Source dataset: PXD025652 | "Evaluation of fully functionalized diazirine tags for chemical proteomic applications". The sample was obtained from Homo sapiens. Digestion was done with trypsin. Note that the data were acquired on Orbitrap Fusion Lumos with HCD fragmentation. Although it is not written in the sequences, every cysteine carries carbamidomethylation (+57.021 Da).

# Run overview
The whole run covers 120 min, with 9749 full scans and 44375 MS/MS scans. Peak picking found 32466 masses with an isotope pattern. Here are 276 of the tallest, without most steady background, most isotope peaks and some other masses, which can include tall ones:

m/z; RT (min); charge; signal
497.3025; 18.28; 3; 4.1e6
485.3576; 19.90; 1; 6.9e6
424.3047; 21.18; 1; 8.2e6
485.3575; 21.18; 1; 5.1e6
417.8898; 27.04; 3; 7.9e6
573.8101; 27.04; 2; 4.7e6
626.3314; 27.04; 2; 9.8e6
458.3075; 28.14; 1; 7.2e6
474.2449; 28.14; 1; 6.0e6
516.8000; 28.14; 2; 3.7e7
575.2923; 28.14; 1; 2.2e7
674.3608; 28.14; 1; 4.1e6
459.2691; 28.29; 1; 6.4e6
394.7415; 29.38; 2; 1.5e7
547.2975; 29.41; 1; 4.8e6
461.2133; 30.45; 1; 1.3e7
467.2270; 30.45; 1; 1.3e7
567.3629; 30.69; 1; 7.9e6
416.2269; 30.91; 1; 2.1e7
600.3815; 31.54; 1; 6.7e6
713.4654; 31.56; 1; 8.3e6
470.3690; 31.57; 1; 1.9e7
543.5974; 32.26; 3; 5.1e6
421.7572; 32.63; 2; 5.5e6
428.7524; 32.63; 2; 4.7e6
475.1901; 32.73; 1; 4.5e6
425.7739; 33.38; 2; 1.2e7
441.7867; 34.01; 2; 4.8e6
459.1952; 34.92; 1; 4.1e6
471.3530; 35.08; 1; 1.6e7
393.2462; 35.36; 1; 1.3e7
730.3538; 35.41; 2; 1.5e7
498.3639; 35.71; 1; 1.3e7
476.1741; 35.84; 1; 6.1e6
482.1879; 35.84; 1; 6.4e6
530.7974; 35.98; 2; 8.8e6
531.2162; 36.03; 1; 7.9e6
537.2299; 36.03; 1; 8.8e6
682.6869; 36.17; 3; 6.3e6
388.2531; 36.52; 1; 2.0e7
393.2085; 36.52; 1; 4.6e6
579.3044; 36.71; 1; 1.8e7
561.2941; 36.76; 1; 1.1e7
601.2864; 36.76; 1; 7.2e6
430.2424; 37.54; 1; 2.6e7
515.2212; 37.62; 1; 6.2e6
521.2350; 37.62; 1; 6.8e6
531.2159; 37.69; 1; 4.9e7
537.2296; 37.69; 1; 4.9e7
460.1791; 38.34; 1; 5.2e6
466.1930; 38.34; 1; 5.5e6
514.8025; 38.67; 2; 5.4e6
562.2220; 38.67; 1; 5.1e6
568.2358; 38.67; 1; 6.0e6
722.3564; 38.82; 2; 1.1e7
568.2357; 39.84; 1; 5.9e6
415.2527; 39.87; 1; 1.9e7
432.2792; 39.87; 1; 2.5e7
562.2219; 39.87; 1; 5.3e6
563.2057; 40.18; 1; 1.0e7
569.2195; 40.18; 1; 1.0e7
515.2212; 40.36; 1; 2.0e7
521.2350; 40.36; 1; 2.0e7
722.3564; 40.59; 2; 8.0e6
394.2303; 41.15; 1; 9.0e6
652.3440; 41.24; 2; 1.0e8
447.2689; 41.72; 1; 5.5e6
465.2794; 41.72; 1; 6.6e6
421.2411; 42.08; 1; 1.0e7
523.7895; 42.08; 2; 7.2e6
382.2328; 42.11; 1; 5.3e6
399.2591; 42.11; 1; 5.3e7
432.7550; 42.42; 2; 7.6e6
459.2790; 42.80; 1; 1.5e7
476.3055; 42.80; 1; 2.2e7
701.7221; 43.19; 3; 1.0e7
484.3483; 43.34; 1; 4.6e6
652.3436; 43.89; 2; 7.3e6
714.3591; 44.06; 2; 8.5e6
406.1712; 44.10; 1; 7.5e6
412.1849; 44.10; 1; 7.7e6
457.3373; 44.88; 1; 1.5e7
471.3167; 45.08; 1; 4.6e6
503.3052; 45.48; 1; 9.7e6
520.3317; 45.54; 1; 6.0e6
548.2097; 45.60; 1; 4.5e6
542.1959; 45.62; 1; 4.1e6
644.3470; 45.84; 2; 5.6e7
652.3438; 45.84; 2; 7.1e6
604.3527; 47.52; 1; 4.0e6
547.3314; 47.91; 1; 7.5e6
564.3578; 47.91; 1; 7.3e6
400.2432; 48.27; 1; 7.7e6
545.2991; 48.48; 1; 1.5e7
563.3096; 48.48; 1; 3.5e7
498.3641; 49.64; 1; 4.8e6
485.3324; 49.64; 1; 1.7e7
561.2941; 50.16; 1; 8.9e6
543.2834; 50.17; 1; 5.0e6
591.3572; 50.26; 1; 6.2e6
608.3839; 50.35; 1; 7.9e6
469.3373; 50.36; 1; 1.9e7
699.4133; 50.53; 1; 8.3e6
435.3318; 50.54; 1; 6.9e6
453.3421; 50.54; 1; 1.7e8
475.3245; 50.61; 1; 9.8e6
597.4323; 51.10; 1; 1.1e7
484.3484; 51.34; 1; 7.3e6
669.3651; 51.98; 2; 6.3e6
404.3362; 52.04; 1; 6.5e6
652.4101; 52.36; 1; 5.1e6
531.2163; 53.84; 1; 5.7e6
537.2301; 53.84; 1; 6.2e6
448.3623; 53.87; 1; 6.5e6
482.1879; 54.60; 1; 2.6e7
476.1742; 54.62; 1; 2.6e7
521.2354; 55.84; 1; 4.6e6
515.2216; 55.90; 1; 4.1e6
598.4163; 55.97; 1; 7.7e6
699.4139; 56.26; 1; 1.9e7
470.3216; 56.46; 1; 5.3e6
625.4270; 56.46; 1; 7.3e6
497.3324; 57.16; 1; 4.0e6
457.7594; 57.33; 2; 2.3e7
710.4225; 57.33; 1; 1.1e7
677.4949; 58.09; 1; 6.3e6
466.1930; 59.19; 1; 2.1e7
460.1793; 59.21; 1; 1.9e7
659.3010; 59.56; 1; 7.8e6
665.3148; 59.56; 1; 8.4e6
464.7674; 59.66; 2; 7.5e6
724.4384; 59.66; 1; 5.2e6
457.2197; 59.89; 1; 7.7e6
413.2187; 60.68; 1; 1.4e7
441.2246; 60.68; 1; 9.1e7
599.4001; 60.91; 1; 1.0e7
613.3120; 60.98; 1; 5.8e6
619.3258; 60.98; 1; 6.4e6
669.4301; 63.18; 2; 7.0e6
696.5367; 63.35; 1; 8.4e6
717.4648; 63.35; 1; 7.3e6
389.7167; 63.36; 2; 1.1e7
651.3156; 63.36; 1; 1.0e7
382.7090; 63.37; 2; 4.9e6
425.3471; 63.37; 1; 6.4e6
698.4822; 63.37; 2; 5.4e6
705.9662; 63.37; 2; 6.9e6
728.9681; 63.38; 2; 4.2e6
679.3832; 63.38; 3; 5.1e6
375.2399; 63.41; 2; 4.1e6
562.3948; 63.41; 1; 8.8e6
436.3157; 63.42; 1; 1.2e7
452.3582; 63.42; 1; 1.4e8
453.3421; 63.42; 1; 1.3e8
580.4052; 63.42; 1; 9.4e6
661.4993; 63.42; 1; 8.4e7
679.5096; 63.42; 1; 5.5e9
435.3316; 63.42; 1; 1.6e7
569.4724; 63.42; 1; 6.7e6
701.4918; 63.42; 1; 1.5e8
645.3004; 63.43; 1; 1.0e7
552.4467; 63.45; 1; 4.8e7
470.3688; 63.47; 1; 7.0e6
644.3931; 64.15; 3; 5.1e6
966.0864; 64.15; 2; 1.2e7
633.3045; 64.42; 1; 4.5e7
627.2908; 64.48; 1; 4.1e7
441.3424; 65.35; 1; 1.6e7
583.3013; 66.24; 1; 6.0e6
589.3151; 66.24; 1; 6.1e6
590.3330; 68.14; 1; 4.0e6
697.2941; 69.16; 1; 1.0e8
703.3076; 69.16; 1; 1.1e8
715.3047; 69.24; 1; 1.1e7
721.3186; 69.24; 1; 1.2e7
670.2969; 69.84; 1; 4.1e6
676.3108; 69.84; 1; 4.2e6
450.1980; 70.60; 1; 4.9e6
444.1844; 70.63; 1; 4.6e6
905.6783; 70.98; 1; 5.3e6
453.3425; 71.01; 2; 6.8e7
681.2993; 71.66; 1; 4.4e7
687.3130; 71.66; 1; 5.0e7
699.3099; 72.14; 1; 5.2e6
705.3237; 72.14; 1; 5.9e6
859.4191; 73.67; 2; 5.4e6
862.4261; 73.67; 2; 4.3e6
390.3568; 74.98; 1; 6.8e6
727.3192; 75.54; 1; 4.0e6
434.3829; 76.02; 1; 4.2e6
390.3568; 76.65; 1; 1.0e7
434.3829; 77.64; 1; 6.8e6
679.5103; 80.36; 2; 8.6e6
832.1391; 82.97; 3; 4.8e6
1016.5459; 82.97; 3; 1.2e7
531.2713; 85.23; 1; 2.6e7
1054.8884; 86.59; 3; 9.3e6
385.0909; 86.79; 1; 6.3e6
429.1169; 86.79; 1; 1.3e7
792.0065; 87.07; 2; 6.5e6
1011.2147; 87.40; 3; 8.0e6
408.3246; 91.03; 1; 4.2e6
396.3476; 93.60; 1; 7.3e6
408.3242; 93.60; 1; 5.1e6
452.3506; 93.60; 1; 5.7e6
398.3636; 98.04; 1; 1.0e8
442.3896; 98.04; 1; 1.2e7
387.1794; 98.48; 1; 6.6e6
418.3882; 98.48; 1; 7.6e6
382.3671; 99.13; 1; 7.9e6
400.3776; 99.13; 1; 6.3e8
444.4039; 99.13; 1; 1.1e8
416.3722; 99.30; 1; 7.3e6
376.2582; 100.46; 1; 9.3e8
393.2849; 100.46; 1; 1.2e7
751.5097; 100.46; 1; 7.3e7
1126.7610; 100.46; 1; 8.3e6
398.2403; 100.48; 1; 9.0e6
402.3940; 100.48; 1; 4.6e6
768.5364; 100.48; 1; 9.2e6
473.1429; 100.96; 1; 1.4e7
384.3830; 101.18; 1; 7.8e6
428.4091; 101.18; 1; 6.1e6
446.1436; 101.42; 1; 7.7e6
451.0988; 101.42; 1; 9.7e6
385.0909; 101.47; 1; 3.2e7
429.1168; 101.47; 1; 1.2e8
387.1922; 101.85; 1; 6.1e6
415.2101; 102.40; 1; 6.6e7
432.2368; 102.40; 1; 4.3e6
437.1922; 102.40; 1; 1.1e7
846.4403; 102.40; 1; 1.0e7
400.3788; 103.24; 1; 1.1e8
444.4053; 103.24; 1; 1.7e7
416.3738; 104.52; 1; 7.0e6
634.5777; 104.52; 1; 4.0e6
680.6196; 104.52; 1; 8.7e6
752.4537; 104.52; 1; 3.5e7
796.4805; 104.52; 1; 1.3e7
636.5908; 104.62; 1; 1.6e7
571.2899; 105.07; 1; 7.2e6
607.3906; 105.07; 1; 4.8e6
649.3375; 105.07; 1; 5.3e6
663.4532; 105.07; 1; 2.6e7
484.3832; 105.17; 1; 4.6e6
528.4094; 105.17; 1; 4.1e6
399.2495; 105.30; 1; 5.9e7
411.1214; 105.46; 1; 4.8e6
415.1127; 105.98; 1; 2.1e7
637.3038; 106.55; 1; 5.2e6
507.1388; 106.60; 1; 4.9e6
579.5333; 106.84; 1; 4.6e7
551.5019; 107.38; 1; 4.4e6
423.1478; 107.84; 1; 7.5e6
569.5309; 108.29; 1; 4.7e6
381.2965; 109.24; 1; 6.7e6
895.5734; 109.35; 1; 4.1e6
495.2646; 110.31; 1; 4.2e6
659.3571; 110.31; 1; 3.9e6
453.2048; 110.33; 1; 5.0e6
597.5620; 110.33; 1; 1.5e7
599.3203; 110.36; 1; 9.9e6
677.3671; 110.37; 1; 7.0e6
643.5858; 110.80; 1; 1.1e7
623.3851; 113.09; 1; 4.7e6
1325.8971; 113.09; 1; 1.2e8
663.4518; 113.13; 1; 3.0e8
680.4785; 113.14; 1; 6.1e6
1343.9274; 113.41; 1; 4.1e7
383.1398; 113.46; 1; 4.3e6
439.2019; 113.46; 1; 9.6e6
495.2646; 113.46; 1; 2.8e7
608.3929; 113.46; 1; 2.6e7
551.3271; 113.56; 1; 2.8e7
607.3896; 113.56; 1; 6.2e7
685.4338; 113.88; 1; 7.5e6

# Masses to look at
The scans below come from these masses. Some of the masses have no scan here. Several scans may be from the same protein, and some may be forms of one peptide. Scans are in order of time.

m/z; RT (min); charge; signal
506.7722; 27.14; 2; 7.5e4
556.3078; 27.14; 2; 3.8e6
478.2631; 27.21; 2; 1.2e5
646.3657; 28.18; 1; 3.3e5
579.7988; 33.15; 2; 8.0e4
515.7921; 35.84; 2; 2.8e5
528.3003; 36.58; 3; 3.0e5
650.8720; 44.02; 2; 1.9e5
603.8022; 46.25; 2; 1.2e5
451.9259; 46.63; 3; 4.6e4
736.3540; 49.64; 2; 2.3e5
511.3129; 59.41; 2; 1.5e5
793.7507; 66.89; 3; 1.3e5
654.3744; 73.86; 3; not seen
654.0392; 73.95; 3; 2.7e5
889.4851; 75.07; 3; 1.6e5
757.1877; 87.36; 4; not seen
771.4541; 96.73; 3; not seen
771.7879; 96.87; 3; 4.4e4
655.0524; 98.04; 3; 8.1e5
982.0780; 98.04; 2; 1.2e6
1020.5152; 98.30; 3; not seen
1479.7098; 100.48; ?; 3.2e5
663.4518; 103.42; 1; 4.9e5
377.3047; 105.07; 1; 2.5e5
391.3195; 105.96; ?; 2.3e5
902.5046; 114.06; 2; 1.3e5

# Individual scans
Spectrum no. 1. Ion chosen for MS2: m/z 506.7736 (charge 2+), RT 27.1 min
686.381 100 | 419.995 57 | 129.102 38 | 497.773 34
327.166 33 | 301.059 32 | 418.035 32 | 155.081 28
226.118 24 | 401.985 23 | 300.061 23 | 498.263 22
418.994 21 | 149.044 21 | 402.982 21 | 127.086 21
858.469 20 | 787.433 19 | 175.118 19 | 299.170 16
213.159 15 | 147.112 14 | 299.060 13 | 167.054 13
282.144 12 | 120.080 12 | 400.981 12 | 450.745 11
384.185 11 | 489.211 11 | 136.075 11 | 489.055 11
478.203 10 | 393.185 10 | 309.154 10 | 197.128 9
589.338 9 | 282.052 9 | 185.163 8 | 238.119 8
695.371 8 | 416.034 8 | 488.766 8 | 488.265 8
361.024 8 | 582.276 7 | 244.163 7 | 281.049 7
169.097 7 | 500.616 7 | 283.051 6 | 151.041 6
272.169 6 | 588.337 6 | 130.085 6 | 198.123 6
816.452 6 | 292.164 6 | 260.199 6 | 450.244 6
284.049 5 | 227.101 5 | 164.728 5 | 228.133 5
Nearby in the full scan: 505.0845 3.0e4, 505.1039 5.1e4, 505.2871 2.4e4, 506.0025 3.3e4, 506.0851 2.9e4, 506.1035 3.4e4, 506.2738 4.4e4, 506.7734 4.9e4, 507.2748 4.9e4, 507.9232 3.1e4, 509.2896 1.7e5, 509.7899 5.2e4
Peptide call: GPATPSAQVGK, 99%
Peak annotations:
147.112	y1
589.338	y6
686.381	y7
787.433	y8
858.469	y9
155.081	b2
226.118	b3
327.166	b4
129.102	y1-H2O
130.085	y1-NH3
309.154	b4-H2O
127.086	a2
198.123	a3
299.170	a4
497.773	precursor-H2O++
498.263	precursor-NH3++
384.185	internal PSAQ

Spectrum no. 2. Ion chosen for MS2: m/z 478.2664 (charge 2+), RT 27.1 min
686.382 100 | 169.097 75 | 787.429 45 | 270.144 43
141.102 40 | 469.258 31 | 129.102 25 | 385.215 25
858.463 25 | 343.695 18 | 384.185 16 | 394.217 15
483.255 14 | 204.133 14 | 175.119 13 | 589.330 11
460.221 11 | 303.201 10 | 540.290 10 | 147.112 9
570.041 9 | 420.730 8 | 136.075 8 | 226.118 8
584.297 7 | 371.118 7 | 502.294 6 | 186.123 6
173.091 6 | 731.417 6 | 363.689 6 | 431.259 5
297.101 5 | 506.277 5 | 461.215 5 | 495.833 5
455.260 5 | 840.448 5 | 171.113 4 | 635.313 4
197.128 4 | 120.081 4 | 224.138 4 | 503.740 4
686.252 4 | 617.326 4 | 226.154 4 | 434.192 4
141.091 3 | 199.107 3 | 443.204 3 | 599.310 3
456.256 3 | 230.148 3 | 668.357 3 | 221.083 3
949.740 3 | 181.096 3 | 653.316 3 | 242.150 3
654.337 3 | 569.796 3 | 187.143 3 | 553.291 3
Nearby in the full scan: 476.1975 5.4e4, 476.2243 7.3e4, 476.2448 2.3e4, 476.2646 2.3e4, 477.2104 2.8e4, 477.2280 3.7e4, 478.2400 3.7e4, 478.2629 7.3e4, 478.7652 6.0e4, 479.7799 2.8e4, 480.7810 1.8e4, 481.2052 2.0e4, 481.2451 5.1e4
Against scan 1, the neutral mass is about 57.01 Da lighter. Shared peaks include scan 1's y1, y6, y7, y8 and y9. Shifted by that mass: scan 1's b4 to 270.144 (b3 here).
Peptide call: PATPSAQVGK, 90%
Peak annotations:
147.112	y1
204.133	y2
303.201	y3
431.259	y4
502.294	y5
589.330	y6
686.382	y7
343.695	y7++
787.429	y8
394.217	y8++
858.463	y9
169.097	b2
270.144	b3
653.316	b7
129.102	y1-H2O
186.123	y2-H2O
385.215	y8-H2O++
840.448	y9-H2O
420.730	y9-H2O++
635.313	b7-H2O
141.102	a2
242.150	a3
469.258	precursor-H2O++
171.113	internal TP-CO
173.091	internal AT
181.096	internal TP-H2O
199.107	internal TP
384.185	internal PSAQ
483.255	internal PSAQV

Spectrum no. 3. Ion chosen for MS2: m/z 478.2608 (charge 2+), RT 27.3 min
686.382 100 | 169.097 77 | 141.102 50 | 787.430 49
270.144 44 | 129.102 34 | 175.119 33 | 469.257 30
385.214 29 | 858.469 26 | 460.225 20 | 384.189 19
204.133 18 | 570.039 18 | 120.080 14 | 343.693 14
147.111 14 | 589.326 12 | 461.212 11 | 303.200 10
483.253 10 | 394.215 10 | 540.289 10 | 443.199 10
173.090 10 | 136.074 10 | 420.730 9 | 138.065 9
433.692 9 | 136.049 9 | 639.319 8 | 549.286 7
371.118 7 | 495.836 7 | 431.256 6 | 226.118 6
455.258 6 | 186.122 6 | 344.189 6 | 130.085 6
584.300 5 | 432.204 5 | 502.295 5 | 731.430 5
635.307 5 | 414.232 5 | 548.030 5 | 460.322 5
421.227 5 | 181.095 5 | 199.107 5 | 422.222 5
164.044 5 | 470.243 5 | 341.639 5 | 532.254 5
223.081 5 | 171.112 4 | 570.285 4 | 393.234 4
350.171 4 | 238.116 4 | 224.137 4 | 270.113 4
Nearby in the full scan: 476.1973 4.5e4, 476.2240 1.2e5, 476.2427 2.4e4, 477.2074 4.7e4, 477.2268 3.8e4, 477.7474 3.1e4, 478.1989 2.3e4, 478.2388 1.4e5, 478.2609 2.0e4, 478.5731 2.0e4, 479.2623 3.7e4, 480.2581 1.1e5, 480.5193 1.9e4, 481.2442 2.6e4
The same precursor as scan 2 and at about the same time. Shared peaks include scan 2's y4, y5, y6, y7, y7++, y8, y8++ and y9.
Peptide call: PATPSAQVGK, 99%
Peak annotations:
147.111	y1
204.133	y2
303.200	y3
431.256	y4
502.295	y5
589.326	y6
686.382	y7
343.693	y7++
787.430	y8
394.215	y8++
858.469	y9
169.097	b2
270.144	b3
129.102	y1-H2O
130.085	y1-NH3
186.122	y2-H2O
414.232	y4-NH3
385.214	y8-H2O++
420.730	y9-H2O++
421.227	y9-NH3++
635.307	b7-H2O
141.102	a2
469.257	precursor-H2O++
171.112	internal TP-CO
173.090	internal AT
181.095	internal TP-H2O
199.107	internal TP
483.253	internal PSAQV

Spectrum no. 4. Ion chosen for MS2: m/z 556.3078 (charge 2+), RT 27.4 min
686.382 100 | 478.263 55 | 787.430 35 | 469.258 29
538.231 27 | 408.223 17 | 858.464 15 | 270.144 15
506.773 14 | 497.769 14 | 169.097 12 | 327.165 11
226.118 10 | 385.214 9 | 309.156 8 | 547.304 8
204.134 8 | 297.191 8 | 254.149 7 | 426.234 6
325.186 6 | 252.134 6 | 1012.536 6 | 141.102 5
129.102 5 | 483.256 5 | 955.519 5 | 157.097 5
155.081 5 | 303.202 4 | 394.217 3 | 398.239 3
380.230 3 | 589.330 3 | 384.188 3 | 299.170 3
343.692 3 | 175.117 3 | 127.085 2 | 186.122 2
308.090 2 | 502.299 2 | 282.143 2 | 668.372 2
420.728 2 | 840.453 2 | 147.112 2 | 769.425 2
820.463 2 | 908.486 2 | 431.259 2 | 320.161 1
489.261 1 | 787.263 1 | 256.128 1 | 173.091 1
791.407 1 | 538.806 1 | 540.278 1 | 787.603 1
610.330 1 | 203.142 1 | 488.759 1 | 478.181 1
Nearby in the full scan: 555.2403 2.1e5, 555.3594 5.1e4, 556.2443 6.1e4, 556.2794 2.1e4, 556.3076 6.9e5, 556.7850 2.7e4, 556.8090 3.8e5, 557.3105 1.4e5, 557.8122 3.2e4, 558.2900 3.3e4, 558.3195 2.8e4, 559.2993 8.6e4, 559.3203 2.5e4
Against scan 1, the neutral mass is about 99.07 Da heavier. The two peak together, so the shorter may have broken off the longer in the ion source. Shared peaks include that scan's y1, y6, y7, y8 and y9. Shifted by that mass: that scan's b2 to 254.149 (b3 here), b3 to 325.186 (b4 here), b4 to 426.234 (b5 here).
Peptide call: VGPATPSAQVGK, 99%
Peak annotations:
147.112	y1
204.134	y2
303.202	y3
431.259	y4
502.299	y5
589.330	y6
686.382	y7
343.692	y7++
787.430	y8
394.217	y8++
858.464	y9
955.519	y10
478.263	y10++
1012.536	y11
506.773	y11++
157.097	b2
254.149	b3
325.186	b4
426.234	b5
908.486	b10
186.122	y2-H2O
668.372	y7-H2O
769.425	y8-H2O
385.214	y8-H2O++
840.453	y9-H2O
420.728	y9-H2O++
469.258	y10-H2O++
497.769	y11-H2O++
408.223	b5-H2O
791.407	b9-H2O
129.102	a2
297.191	a4
398.239	a5
547.304	precursor-H2O++
127.085	internal GP-CO
141.102	internal PA-CO
155.081	internal GP
169.097	internal PA
173.091	internal AT
226.118	internal GPA
252.134	internal PAT-H2O
256.128	internal PSA
270.144	internal PAT
299.170	internal AQV
327.165	internal GPAT
384.188	internal PSAQ
483.256	internal PSAQV
540.278	internal PSAQVG

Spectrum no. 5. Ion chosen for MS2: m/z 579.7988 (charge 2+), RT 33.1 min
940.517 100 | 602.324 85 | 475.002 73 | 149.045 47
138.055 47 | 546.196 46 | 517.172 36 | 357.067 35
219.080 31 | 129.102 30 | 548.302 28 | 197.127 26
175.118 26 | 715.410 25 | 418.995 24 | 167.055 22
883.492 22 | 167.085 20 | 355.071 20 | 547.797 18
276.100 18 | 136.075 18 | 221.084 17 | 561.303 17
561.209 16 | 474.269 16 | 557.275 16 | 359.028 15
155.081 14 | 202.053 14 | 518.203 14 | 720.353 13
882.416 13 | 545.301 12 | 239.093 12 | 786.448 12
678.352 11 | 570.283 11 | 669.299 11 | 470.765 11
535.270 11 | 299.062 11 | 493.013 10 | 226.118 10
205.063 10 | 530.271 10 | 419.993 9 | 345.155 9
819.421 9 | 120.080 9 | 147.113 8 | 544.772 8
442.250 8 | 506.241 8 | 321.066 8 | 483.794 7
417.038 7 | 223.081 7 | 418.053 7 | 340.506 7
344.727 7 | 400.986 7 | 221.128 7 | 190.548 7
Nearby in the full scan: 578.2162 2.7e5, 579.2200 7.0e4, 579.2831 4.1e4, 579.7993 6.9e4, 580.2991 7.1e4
Peptide call: AM[Oxidation]GPALGAGIER, 99%
Peak annotations:
175.118	y1
474.269	y4
545.301	y5
602.324	y6
715.410	y7
786.448	y8
883.492	y9
442.250	y9++
940.517	y10
470.765	y10++
219.080	b2
276.100	b3
557.275	b6
535.270	y11-H2O++
155.081	b2-CH4SO
678.352	b9-CH4SO
547.797	precursor-CH4SO++
226.118	internal GPA

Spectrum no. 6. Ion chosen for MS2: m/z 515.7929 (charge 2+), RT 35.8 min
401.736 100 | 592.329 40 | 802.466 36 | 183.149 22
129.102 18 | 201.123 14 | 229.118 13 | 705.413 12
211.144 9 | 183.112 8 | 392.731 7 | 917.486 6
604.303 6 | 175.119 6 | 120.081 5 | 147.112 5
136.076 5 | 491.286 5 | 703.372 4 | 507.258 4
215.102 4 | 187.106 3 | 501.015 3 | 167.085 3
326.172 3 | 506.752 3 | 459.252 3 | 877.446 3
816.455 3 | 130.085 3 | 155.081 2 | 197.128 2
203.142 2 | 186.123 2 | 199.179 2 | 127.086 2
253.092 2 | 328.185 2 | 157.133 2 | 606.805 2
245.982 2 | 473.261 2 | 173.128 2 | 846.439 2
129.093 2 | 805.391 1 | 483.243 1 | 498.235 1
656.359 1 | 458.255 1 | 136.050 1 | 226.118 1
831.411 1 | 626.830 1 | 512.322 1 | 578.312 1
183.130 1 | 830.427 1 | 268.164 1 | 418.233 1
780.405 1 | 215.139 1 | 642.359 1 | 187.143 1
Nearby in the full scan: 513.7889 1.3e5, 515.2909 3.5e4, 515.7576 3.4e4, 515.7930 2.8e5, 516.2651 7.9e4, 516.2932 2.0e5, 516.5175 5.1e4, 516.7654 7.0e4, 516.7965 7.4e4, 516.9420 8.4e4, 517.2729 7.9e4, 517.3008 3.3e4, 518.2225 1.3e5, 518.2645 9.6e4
Peptide call: LDPITSSGIK, 99%
Peak annotations:
147.112	y1
491.286	y5
592.329	y6
705.413	y7
802.466	y8
401.736	y8++
917.486	y9
459.252	y9++
229.118	b2
326.172	b3
129.102	y1-H2O
130.085	y1-NH3
392.731	y8-H2O++
201.123	a2
183.149	internal PI-CO
187.143	internal IT-CO
197.128	internal IT-H2O
211.144	internal PI
215.139	internal IT

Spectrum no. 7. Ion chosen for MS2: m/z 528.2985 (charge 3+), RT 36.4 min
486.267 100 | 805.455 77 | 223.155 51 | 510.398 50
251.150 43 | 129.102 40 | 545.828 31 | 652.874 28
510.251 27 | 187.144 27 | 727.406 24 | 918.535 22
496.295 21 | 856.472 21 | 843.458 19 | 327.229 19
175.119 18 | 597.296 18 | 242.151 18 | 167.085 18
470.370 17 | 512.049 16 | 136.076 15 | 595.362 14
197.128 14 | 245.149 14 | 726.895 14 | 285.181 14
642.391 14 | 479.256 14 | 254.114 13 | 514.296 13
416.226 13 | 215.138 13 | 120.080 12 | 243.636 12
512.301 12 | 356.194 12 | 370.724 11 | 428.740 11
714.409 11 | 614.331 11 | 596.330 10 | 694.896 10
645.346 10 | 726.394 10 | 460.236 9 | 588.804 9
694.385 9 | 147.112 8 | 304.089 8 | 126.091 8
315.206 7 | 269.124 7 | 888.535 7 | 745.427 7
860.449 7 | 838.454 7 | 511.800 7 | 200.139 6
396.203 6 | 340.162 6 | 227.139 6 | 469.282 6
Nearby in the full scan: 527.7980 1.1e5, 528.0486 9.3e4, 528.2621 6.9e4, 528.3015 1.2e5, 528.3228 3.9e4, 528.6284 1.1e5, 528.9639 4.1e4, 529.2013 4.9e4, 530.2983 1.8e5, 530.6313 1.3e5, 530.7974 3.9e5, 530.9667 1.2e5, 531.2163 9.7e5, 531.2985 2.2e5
Peptide call: MKLQNLQLQPGNAK, 60%
Peak annotations:
147.112	y1
486.267	y5
243.636	y5++
614.331	y6
727.406	y7
251.150	b4++
856.472	b7
428.740	b7++
129.102	y1-H2O
200.139	y2-H2O
597.296	y6-NH3
356.194	b3-NH3
838.454	b7-H2O
269.124	internal PGN
340.162	internal PGNA

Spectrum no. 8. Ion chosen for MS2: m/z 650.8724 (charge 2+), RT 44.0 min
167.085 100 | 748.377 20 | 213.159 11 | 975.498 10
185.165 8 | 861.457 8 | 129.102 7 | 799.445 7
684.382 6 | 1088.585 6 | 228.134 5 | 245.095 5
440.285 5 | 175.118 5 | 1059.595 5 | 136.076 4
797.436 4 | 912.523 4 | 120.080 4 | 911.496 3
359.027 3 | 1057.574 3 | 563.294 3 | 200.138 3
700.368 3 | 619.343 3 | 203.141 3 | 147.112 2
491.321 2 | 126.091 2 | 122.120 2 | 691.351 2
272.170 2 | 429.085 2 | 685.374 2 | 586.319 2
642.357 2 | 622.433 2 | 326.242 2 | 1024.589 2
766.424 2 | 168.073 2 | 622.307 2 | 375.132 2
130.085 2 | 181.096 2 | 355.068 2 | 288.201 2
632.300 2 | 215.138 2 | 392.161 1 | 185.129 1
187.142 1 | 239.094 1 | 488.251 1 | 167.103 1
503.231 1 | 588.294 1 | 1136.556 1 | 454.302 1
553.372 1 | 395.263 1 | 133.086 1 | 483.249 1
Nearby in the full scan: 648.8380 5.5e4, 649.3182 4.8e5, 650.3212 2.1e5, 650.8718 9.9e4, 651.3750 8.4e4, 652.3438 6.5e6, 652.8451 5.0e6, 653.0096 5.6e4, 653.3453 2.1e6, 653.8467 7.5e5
Peptide call: VLLNIGQQM[Oxidation]LR, 99%
Peak annotations:
175.118	y1
288.201	y2
563.294	y4
691.351	y5
748.377	y6
861.457	y7
975.498	y8
488.251	y8++
1088.585	y9
213.159	b2
326.242	b3
440.285	b4
553.372	b5
911.496	y8-CH4SO
1024.589	y9-CH4SO
185.165	a2
642.357	precursor-NH3++
454.302	internal LLNI

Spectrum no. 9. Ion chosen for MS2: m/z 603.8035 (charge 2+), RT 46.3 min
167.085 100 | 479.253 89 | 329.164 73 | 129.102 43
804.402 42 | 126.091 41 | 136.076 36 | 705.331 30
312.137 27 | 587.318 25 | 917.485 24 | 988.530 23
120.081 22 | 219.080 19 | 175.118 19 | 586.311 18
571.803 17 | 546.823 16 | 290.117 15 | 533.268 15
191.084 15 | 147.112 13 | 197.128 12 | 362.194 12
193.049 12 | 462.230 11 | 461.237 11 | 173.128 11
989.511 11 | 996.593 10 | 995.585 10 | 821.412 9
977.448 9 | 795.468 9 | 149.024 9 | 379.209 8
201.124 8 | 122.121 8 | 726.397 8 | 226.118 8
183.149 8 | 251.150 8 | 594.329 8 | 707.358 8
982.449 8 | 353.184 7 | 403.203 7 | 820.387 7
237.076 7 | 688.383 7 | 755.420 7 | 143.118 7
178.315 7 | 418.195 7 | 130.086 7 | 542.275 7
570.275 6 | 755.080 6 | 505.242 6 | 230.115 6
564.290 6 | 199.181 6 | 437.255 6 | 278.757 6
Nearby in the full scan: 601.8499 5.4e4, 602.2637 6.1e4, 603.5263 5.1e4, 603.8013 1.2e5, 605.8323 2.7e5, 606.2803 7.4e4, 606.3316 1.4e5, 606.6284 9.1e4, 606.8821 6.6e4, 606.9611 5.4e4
Peptide call: M[Oxidation]AALVYYGFR, 99%
Peak annotations:
175.118	y1
379.209	y3
542.275	y4
705.331	y5
804.402	y6
917.485	y7
988.530	y8
219.080	b2
290.117	b3
403.203	b4
226.118	b3-CH4SO
191.084	a2
571.803	precursor-CH4SO++
120.081	imm F
136.076	imm Y

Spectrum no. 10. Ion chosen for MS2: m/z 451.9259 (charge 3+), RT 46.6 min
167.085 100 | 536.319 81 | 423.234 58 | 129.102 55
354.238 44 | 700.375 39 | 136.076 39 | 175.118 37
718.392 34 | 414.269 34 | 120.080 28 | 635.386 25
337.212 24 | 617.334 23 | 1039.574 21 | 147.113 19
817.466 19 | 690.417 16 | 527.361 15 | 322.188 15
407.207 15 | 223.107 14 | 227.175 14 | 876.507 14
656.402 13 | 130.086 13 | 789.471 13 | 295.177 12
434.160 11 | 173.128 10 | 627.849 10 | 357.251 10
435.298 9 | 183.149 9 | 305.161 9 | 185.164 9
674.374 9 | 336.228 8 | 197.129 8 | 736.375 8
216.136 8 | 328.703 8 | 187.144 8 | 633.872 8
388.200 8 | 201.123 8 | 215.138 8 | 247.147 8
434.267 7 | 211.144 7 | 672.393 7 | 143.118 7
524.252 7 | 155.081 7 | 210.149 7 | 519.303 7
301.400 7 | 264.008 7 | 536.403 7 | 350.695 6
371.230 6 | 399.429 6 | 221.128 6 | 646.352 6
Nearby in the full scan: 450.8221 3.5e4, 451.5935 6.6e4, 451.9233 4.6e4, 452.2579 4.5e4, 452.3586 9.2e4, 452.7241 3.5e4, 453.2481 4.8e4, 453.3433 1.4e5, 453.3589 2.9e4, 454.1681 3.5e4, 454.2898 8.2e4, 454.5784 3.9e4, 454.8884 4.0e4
Peptide call: VSKYWYLGPLK, 90%
Peak annotations:
147.113	y1
357.251	y3
414.269	y4
527.361	y5
690.417	y6
876.507	y7
1039.574	y8
627.849	y10++
129.102	y1-H2O
130.086	y1-NH3
136.076	imm Y
Looks chimeric with: SYRPLTVLTFR [z=3] - y1 175.118, y2 322.188, b3 407.207, y3 423.234, y4 536.319, y5 635.386, b6 718.392

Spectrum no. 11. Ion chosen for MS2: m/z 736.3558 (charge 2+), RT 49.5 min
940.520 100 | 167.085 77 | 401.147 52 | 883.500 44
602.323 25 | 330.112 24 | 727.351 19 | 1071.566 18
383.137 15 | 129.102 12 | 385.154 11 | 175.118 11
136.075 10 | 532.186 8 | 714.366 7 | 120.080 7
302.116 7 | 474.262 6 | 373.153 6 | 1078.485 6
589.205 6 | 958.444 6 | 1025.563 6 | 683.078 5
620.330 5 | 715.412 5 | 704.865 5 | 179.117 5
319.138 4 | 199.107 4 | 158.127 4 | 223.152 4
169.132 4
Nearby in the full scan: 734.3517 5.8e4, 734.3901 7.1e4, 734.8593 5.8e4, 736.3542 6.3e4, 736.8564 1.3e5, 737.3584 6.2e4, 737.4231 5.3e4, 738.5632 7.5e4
Relative to scan 5, this peptide measures about 313.11 Da heavier. Recurring here: scan 5's y1, y4, y6, y7, y9 and y10. Moved by the same mass: that scan's b2 to 532.186 (b5 here), b3 to 589.205 (b6 here).
Peptide call: [Formyl]-M[Oxidation]GPAMGPALGAGIER, 90%
Peak annotations:
175.118	y1
474.262	y4
602.323	y6
715.412	y7
883.500	y9
940.520	y10
1071.566	y11
620.330	y13++
330.112	b3
401.147	b4
532.186	b5
589.205	b6
383.137	b4-H2O
302.116	a3
373.153	a4
727.351	precursor-H2O++

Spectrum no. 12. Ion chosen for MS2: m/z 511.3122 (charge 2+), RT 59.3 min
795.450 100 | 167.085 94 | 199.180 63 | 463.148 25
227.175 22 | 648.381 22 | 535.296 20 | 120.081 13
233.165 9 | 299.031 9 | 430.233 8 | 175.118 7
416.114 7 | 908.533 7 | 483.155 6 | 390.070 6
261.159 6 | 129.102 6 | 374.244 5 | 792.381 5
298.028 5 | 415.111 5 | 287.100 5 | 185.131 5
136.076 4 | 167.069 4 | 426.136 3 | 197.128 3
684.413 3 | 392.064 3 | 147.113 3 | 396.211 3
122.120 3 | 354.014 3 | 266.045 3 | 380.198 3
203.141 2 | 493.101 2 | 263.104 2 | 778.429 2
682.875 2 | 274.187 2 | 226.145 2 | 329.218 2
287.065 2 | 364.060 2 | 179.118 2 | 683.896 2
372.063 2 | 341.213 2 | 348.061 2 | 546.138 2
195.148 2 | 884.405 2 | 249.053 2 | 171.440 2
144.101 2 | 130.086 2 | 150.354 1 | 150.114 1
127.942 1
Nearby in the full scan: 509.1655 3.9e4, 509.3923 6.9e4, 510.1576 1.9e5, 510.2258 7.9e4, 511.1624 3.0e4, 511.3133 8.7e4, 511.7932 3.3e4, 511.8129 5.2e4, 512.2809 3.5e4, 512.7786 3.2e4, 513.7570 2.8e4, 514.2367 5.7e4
Peptide call: LIFLNFVR, 98%
Peak annotations:
175.118	y1
274.187	y2
535.296	y4
648.381	y5
795.450	y6
908.533	y7
227.175	b2
374.244	b3
778.429	y6-NH3
199.180	a2
233.165	internal IF-CO
261.159	internal IF
120.081	imm F

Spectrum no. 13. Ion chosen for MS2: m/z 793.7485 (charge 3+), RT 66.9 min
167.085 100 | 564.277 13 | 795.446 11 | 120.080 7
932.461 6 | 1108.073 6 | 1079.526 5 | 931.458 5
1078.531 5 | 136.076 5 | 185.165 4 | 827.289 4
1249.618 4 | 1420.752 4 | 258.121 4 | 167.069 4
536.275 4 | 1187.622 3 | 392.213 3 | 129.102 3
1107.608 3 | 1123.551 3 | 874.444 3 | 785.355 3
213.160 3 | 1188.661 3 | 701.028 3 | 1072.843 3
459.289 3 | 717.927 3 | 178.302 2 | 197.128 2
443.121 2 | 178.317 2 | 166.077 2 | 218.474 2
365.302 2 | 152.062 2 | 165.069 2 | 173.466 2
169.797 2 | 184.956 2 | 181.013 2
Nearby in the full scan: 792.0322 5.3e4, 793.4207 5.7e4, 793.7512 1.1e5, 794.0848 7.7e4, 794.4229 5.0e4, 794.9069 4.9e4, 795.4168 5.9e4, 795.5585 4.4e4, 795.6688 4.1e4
Peptide call: IVFVSSQAGQLGLFGFTAYSASK picked at isotope +1, 85%
Peak annotations:
392.213	y4
874.444	y8
931.458	y9
1078.531	y10
213.160	b2
459.289	b4
1187.622	b12
129.102	y1-H2O
185.165	a2
120.080	imm F
136.076	imm Y
932.461	y9 13C
1079.526	y10 13C

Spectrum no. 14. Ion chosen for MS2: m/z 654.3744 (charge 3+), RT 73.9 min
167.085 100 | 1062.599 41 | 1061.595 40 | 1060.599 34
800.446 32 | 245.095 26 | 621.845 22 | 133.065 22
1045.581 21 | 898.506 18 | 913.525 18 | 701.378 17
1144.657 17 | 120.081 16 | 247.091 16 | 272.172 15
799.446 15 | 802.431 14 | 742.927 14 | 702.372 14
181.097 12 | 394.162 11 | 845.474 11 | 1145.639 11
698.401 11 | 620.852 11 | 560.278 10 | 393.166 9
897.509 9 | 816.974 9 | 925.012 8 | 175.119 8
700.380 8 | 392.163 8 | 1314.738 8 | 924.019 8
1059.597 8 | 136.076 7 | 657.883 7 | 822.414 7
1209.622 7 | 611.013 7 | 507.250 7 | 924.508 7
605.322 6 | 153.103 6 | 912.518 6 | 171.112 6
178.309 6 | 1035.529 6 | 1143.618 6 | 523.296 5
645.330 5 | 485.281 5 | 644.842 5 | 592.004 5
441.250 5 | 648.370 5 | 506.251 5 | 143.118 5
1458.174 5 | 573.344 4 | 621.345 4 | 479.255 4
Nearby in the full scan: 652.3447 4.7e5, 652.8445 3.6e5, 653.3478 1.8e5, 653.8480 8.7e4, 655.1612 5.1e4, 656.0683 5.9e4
Peptide call: IGTGFGLGIVFSLTFFKR picked at isotope +1, 99%
Peak annotations:
175.119	y1
698.401	y5
898.506	y7
1045.581	y8
523.296	y8++
1144.657	y9
1314.738	y11
657.883	y11++
742.927	y13++
924.019	y17++
171.112	b2
1062.599	b11
441.250	y7-NH3++
620.852	y10-NH3++
153.103	b2-H2O
897.509	b10-H2O
143.118	a2
648.370	precursor-NH3+++
120.081	imm F

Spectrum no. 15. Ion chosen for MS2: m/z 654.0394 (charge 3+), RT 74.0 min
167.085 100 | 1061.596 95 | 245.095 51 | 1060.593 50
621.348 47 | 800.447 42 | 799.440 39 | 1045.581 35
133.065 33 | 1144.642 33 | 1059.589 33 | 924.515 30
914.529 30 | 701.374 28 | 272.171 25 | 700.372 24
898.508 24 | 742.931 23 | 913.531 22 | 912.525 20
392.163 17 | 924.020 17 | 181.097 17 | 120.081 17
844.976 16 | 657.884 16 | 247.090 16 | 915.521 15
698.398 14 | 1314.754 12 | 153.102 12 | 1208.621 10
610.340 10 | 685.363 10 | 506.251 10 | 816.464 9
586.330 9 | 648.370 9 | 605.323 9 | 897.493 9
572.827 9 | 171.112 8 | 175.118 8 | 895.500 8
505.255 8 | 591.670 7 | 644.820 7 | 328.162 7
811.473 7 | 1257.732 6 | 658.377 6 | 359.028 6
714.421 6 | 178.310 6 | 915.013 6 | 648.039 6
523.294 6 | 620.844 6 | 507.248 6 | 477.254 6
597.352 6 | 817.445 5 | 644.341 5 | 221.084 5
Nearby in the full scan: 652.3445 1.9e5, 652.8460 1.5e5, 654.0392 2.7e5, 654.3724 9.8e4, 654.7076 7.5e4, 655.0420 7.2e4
Peptide call: IGTGFGLGIVFSLTFFKR, 99%
Peak annotations:
175.118	y1
597.352	y4
698.398	y5
811.473	y6
898.508	y7
1045.581	y8
523.294	y8++
1144.642	y9
572.827	y9++
1257.732	y10
1314.754	y11
657.884	y11++
714.421	y12++
742.931	y13++
844.976	y15++
895.500	y16++
924.020	y17++
171.112	b2
816.464	b9
915.521	b10
915.013	y17-H2O++
153.102	b2-H2O
685.363	b8-H2O
648.039	precursor-H2O+++
648.370	precursor-NH3+++
120.081	imm F
924.515	y17++ 13C

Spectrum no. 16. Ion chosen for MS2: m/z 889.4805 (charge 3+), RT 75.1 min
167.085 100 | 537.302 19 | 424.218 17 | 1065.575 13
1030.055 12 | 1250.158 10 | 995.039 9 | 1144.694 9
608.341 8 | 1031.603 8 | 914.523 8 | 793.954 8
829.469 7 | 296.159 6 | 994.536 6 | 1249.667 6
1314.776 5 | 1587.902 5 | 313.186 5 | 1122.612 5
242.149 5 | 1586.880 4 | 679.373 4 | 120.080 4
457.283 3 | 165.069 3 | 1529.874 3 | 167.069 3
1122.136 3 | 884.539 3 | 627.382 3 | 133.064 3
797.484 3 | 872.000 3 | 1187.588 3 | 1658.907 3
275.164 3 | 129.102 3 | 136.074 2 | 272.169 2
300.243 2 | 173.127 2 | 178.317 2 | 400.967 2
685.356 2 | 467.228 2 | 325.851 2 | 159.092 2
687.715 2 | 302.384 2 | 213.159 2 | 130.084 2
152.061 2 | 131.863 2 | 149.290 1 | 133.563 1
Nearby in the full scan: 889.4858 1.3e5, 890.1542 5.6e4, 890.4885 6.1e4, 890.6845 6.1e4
Peptide call: [Gln->pyro-Glu]-QALQLAACGLAGGSAAVLFSAVAVGKPR, 99%
Peak annotations:
272.169	y2
457.283	y4
627.382	y6
797.484	y8
884.539	y9
1031.603	y10
1144.694	y11
1314.776	y13
1529.874	y16
1586.880	y17
793.954	y17++
829.469	y18++
914.523	y20++
994.536	y21++
1030.055	y22++
1065.575	y23++
1122.136	y24++
296.159	b3
424.218	b4
537.302	b5
608.341	b6
679.373	b7
213.159	internal VL
242.149	internal LQ
313.186	internal ALQ
120.080	imm F
995.039	y21++ 13C

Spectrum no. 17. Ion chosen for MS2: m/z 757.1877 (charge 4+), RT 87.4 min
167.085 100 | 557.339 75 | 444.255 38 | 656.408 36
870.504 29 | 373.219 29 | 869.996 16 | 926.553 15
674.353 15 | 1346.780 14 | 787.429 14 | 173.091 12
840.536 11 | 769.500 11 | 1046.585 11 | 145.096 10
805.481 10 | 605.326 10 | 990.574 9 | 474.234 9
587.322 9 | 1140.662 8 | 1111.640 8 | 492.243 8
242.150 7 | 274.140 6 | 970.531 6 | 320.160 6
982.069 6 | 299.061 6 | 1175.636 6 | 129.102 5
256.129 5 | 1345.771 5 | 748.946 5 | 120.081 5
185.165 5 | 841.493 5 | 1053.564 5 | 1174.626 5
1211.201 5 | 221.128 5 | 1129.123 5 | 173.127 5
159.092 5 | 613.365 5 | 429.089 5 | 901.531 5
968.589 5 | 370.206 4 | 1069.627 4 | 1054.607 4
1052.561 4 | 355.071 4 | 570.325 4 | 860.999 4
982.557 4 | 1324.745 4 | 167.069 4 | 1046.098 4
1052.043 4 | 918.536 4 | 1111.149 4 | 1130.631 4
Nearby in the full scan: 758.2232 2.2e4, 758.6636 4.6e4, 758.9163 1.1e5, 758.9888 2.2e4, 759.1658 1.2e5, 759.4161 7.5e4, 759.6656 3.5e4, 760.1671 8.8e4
Peptide call: TATFAISILQQIELDLKATQALVLAPTR, 99%
Peak annotations:
373.219	y3
444.255	y4
557.339	y5
656.408	y6
769.500	y7
840.536	y8
968.589	y9
1069.627	y10
1140.662	y11
748.946	y14++
805.481	y15++
869.996	y16++
926.553	y17++
990.574	y18++
1054.607	y19++
1111.149	y20++
1211.201	y22++
173.091	b2
274.140	b3
492.243	b5
605.326	b6
918.536	b9
1046.585	b10
1174.626	b11
1129.123	b21++
860.999	y16-H2O++
982.069	y18-NH3++
1046.098	y19-NH3++
256.129	b3-H2O
474.234	b5-H2O
587.322	b6-H2O
674.353	b7-H2O
787.429	b8-H2O
970.531	b18-NH3++
145.096	a2
242.150	internal LQ
320.160	internal ATF
370.206	internal LQQ
120.081	imm F
870.504	y16++ 13C
1175.636	b11 13C

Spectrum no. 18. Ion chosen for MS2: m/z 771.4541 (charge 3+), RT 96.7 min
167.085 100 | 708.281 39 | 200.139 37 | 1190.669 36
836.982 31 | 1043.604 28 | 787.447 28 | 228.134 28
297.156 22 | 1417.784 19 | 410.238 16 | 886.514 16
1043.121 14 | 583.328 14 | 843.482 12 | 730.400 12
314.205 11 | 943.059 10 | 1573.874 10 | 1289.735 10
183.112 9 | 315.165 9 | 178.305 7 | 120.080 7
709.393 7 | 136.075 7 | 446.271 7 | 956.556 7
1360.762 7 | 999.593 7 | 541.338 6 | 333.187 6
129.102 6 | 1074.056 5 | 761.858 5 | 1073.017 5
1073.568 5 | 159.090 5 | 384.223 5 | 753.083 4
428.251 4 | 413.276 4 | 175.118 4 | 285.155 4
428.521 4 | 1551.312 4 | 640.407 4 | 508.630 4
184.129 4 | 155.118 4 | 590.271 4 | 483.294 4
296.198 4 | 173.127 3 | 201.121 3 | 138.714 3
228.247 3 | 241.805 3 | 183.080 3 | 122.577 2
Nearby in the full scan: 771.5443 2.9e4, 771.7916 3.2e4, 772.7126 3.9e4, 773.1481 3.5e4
Peptide call: NLSLLVVGVGAVFSLLFHLGTR, 99%
Peak annotations:
175.118	y1
333.187	y3
446.271	y4
583.328	y5
730.400	y6
843.482	y7
956.556	y8
1043.604	y9
1190.669	y10
1289.735	y11
1360.762	y12
1417.784	y13
709.393	y13++
1573.874	y15
787.447	y15++
836.982	y16++
886.514	y17++
943.059	y18++
999.593	y19++
1043.121	y20++
228.134	b2
315.165	b3
428.251	b4
541.338	b5
640.407	b6
297.156	b3-H2O
410.238	b4-H2O
200.139	a2
173.127	internal LS-CO
183.112	internal LS-H2O
201.121	internal LS
285.155	internal GVGA
296.198	internal LSL-H2O
314.205	internal LSL
413.276	internal SLLV
120.080	imm F

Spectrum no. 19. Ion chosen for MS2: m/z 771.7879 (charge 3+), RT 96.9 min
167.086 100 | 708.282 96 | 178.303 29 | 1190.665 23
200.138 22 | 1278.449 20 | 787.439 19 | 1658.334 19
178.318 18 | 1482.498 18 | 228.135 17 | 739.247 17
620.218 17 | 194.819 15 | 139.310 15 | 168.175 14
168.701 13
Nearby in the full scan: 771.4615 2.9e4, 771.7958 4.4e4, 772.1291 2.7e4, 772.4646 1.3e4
Peptide call: NLSLLVVGVGAVFSLLFHLGTR picked at isotope +1, 60%
Peak annotations:
1190.665	y10
787.439	y15++
228.135	b2
200.138	a2

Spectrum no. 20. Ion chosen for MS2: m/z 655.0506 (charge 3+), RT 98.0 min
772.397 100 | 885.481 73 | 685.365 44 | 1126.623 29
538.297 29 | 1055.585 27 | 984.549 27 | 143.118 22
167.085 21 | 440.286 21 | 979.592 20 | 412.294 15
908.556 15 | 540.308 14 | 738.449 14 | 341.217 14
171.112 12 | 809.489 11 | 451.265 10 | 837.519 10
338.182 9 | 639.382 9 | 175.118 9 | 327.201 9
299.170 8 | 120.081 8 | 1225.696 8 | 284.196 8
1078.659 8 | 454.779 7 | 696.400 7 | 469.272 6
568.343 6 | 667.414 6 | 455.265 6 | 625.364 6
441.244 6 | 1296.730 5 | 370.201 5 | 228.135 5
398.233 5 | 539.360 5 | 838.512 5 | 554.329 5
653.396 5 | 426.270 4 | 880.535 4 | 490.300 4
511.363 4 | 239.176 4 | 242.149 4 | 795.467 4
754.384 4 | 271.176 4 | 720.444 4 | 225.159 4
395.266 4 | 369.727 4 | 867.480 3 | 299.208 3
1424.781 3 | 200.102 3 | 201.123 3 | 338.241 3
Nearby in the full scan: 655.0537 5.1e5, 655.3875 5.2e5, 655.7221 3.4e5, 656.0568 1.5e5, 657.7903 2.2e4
Peptide call: GLLGVVGAAVAAVLSFSLYR, 99%
Peak annotations:
175.118	y1
338.182	y2
451.265	y3
538.297	y4
685.365	y5
772.397	y6
885.481	y7
984.549	y8
1055.585	y9
1126.623	y10
1225.696	y11
1296.730	y12
1424.781	y14
171.112	b2
284.196	b3
341.217	b4
440.286	b5
539.360	b6
667.414	b8
738.449	b9
837.519	b10
908.556	b11
979.592	b12
1078.659	b13
754.384	y6-H2O
720.444	b9-H2O
143.118	a2
412.294	a5
511.363	a6
200.102	internal GAA
201.123	internal LS
228.135	internal VGA
242.149	internal AAV
299.170	internal VGAA
327.201	internal VVGA
120.081	imm F

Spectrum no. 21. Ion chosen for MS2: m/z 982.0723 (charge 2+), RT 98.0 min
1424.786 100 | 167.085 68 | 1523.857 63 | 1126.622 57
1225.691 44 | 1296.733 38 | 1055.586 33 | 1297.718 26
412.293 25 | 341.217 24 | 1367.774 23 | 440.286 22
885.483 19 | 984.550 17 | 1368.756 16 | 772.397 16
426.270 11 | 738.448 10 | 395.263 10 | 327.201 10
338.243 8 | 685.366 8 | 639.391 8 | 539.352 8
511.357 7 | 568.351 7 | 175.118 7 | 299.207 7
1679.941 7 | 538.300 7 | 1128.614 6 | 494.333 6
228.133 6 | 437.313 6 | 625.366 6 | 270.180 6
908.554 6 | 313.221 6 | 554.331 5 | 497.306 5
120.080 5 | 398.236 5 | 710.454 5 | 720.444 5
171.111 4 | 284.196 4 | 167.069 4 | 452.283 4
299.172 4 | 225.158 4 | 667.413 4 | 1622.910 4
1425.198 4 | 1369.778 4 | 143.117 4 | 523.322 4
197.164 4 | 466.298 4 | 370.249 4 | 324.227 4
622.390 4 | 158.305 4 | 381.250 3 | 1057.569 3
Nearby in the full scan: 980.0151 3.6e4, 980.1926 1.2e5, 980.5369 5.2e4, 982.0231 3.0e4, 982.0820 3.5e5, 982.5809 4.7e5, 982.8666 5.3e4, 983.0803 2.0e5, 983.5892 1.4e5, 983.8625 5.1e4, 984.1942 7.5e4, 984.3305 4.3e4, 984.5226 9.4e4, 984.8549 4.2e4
The same neutral mass as scan 20, in a different charge state and at about the same time. The peaks in common include that scan's y6, y7, y8, y9, y10, y11, y12 and y14.
Peptide call: GLLGVVGAAVAAVLSFSLYR, 99%
Peak annotations:
175.118	y1
538.300	y4
685.366	y5
772.397	y6
885.483	y7
984.550	y8
1055.586	y9
1126.622	y10
1225.691	y11
1296.733	y12
1367.774	y13
1424.786	y14
1523.857	y15
1622.910	y16
1679.941	y17
171.111	b2
284.196	b3
341.217	b4
440.286	b5
539.352	b6
667.413	b8
738.448	b9
908.554	b11
720.444	b9-H2O
143.117	a2
313.221	a4
412.293	a5
511.357	a6
710.454	a9
228.133	internal VGA
270.180	internal LGV
299.172	internal VGAA
327.201	internal VVGA
120.080	imm F

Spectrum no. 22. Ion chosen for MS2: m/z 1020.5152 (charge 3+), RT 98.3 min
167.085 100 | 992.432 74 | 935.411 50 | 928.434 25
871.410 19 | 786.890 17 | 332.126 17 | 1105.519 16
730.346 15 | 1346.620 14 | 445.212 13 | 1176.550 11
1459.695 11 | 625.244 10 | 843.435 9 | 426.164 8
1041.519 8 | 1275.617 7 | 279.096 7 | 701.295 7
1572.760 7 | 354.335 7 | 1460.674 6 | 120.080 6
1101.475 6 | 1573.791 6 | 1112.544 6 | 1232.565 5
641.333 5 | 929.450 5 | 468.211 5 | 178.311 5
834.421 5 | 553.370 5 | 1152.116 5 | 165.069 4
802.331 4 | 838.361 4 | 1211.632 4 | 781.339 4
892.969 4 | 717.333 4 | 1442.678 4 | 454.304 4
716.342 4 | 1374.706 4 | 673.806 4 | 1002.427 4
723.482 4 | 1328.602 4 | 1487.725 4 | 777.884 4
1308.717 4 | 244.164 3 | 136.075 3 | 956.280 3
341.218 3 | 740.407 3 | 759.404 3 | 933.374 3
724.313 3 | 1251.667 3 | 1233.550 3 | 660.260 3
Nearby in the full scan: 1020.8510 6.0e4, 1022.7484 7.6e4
Peptide call: YDFFQTMSVIGGLLLVVALGPGGVSM[Oxidation]DEK, 99%
Peak annotations:
625.244	y5
724.313	y6
781.339	y7
838.361	y8
935.411	y9
468.211	y9++
992.432	y10
1105.519	y11
1176.550	y12
1275.617	y13
1374.706	y14
279.096	b2
426.164	b3
701.295	b5
802.331	b6
933.374	b7
1232.565	b10
1346.620	b12
1459.695	b13
1572.760	b14
871.410	y9-CH4SO
928.434	y10-CH4SO
1041.519	y11-CH4SO
1101.475	b9-H2O
1328.602	b12-H2O
1442.678	b13-NH3
341.218	internal IGGL
120.080	imm F
136.075	imm Y

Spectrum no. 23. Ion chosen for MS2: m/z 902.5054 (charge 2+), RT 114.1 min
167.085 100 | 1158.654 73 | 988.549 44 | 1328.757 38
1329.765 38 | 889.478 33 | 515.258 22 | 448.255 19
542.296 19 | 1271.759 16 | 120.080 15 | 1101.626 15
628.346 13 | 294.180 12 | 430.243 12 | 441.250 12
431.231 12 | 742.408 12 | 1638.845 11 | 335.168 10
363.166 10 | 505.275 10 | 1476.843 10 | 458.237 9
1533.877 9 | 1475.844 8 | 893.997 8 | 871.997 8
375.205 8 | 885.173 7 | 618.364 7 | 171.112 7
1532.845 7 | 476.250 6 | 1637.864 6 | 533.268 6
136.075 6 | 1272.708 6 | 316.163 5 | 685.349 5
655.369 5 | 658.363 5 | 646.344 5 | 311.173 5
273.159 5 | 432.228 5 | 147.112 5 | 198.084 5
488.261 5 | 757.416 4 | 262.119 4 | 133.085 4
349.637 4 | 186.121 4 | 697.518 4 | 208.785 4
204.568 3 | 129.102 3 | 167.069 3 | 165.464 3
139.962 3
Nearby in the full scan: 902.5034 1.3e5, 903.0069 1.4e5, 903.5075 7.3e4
Against scan 15, the neutral mass is about 156.10 Da lighter. Shared peaks include scan 15's b2. Shifted by that mass: that scan's y4 to 441.250 (y3 here), y5 to 542.296 (y4 here), y6 to 655.369 (y5 here), y7 to 742.408 (y6 here), y8 to 889.478 (y7 here).
Peptide call: IGTGFGLGIVFSLTFFK, 99%
Peak annotations:
147.112	y1
294.180	y2
441.250	y3
542.296	y4
655.369	y5
742.408	y6
889.478	y7
988.549	y8
1101.626	y9
1158.654	y10
1328.757	y12
1475.844	y13
1532.845	y14
171.112	b2
476.250	b5
533.268	b6
646.344	b7
129.102	y1-H2O
311.173	b4-H2O
458.237	b5-H2O
515.258	b6-H2O
628.346	b7-H2O
448.255	a5
505.275	a6
893.997	precursor-NH3++
262.119	internal GFG
363.166	internal GTGF
120.080	imm F
1329.765	y12 13C
1476.843	y13 13C

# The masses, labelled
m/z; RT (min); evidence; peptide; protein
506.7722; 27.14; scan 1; GPATPSAQVGK; TCOF1
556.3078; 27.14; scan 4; VGPATPSAQVGK; TCOF1
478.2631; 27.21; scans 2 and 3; PATPSAQVGK; TCOF1
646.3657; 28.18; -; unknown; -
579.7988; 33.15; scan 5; AM[Oxidation]GPALGAGIER; HNRNPM
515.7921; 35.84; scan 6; LDPITSSGIK; ABHD12
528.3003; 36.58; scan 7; MKLQNLQLQPGNAK (uncertain); SCP2, if the peptide is right
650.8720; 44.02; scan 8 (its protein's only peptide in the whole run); VLLNIGQQM[Oxidation]LR; SLC7A1 (rests on one peptide)
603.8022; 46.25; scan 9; M[Oxidation]AALVYYGFR; SLC27A4
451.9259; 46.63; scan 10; VSKYWYLGPLK; AGK
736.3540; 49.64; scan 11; [Formyl]-M[Oxidation]GPAMGPALGAGIER; HNRNPM
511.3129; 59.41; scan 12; LIFLNFVR; ABHD12
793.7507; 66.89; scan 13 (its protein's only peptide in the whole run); IVFVSSQAGQLGLFGFTAYSASK picked at isotope +1; KDSR (rests on one peptide)
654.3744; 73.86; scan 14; IGTGFGLGIVFSLTFFKR picked at isotope +1; MICOS10
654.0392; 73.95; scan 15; IGTGFGLGIVFSLTFFKR; MICOS10
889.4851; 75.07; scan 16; [Gln->pyro-Glu]-QALQLAACGLAGGSAAVLFSAVAVGKPR; PGAM5
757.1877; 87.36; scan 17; TATFAISILQQIELDLKATQALVLAPTR; EIF4A1
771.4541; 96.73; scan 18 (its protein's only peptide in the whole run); NLSLLVVGVGAVFSLLFHLGTR; MFSD12 (rests on one peptide)
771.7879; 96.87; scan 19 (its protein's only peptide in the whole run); NLSLLVVGVGAVFSLLFHLGTR picked at isotope +1 (uncertain); MFSD12, if the peptide is right (rests on one peptide)
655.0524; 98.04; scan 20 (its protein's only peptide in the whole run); GLLGVVGAAVAAVLSFSLYR; RHOT2 (rests on one peptide)
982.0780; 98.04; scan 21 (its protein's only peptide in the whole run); GLLGVVGAAVAAVLSFSLYR; RHOT2 (rests on one peptide)
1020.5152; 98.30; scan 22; YDFFQTMSVIGGLLLVVALGPGGVSM[Oxidation]DEK; SURF4
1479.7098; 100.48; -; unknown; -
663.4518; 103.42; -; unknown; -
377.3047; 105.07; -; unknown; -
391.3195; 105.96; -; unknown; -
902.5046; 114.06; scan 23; IGTGFGLGIVFSLTFFK; MICOS10

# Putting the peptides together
- Scans 1, 2, 3 and 4: 3 peptides of Treacle protein (TCOF1, Q13428). These scans cover residues 529-540 of its 1488 residues.
- Scans 5 and 11: 2 peptides of Heterogeneous nuclear ribonucleoprotein M (HNRNPM, P52272). These scans cover residues 592-606 of its 730 residues.
- Scans 6 and 12: 2 peptides of Lysophosphatidylserine lipase ABHD12 (ABHD12, Q8N2K0). These scans cover residues 100-107 and 302-311 of its 398 residues.
- Scans 14, 15 and 23: 2 peptides of MICOS complex subunit MIC10 (MICOS10, Q5TGZ0). These scans cover residues 21-38 of its 78 residues.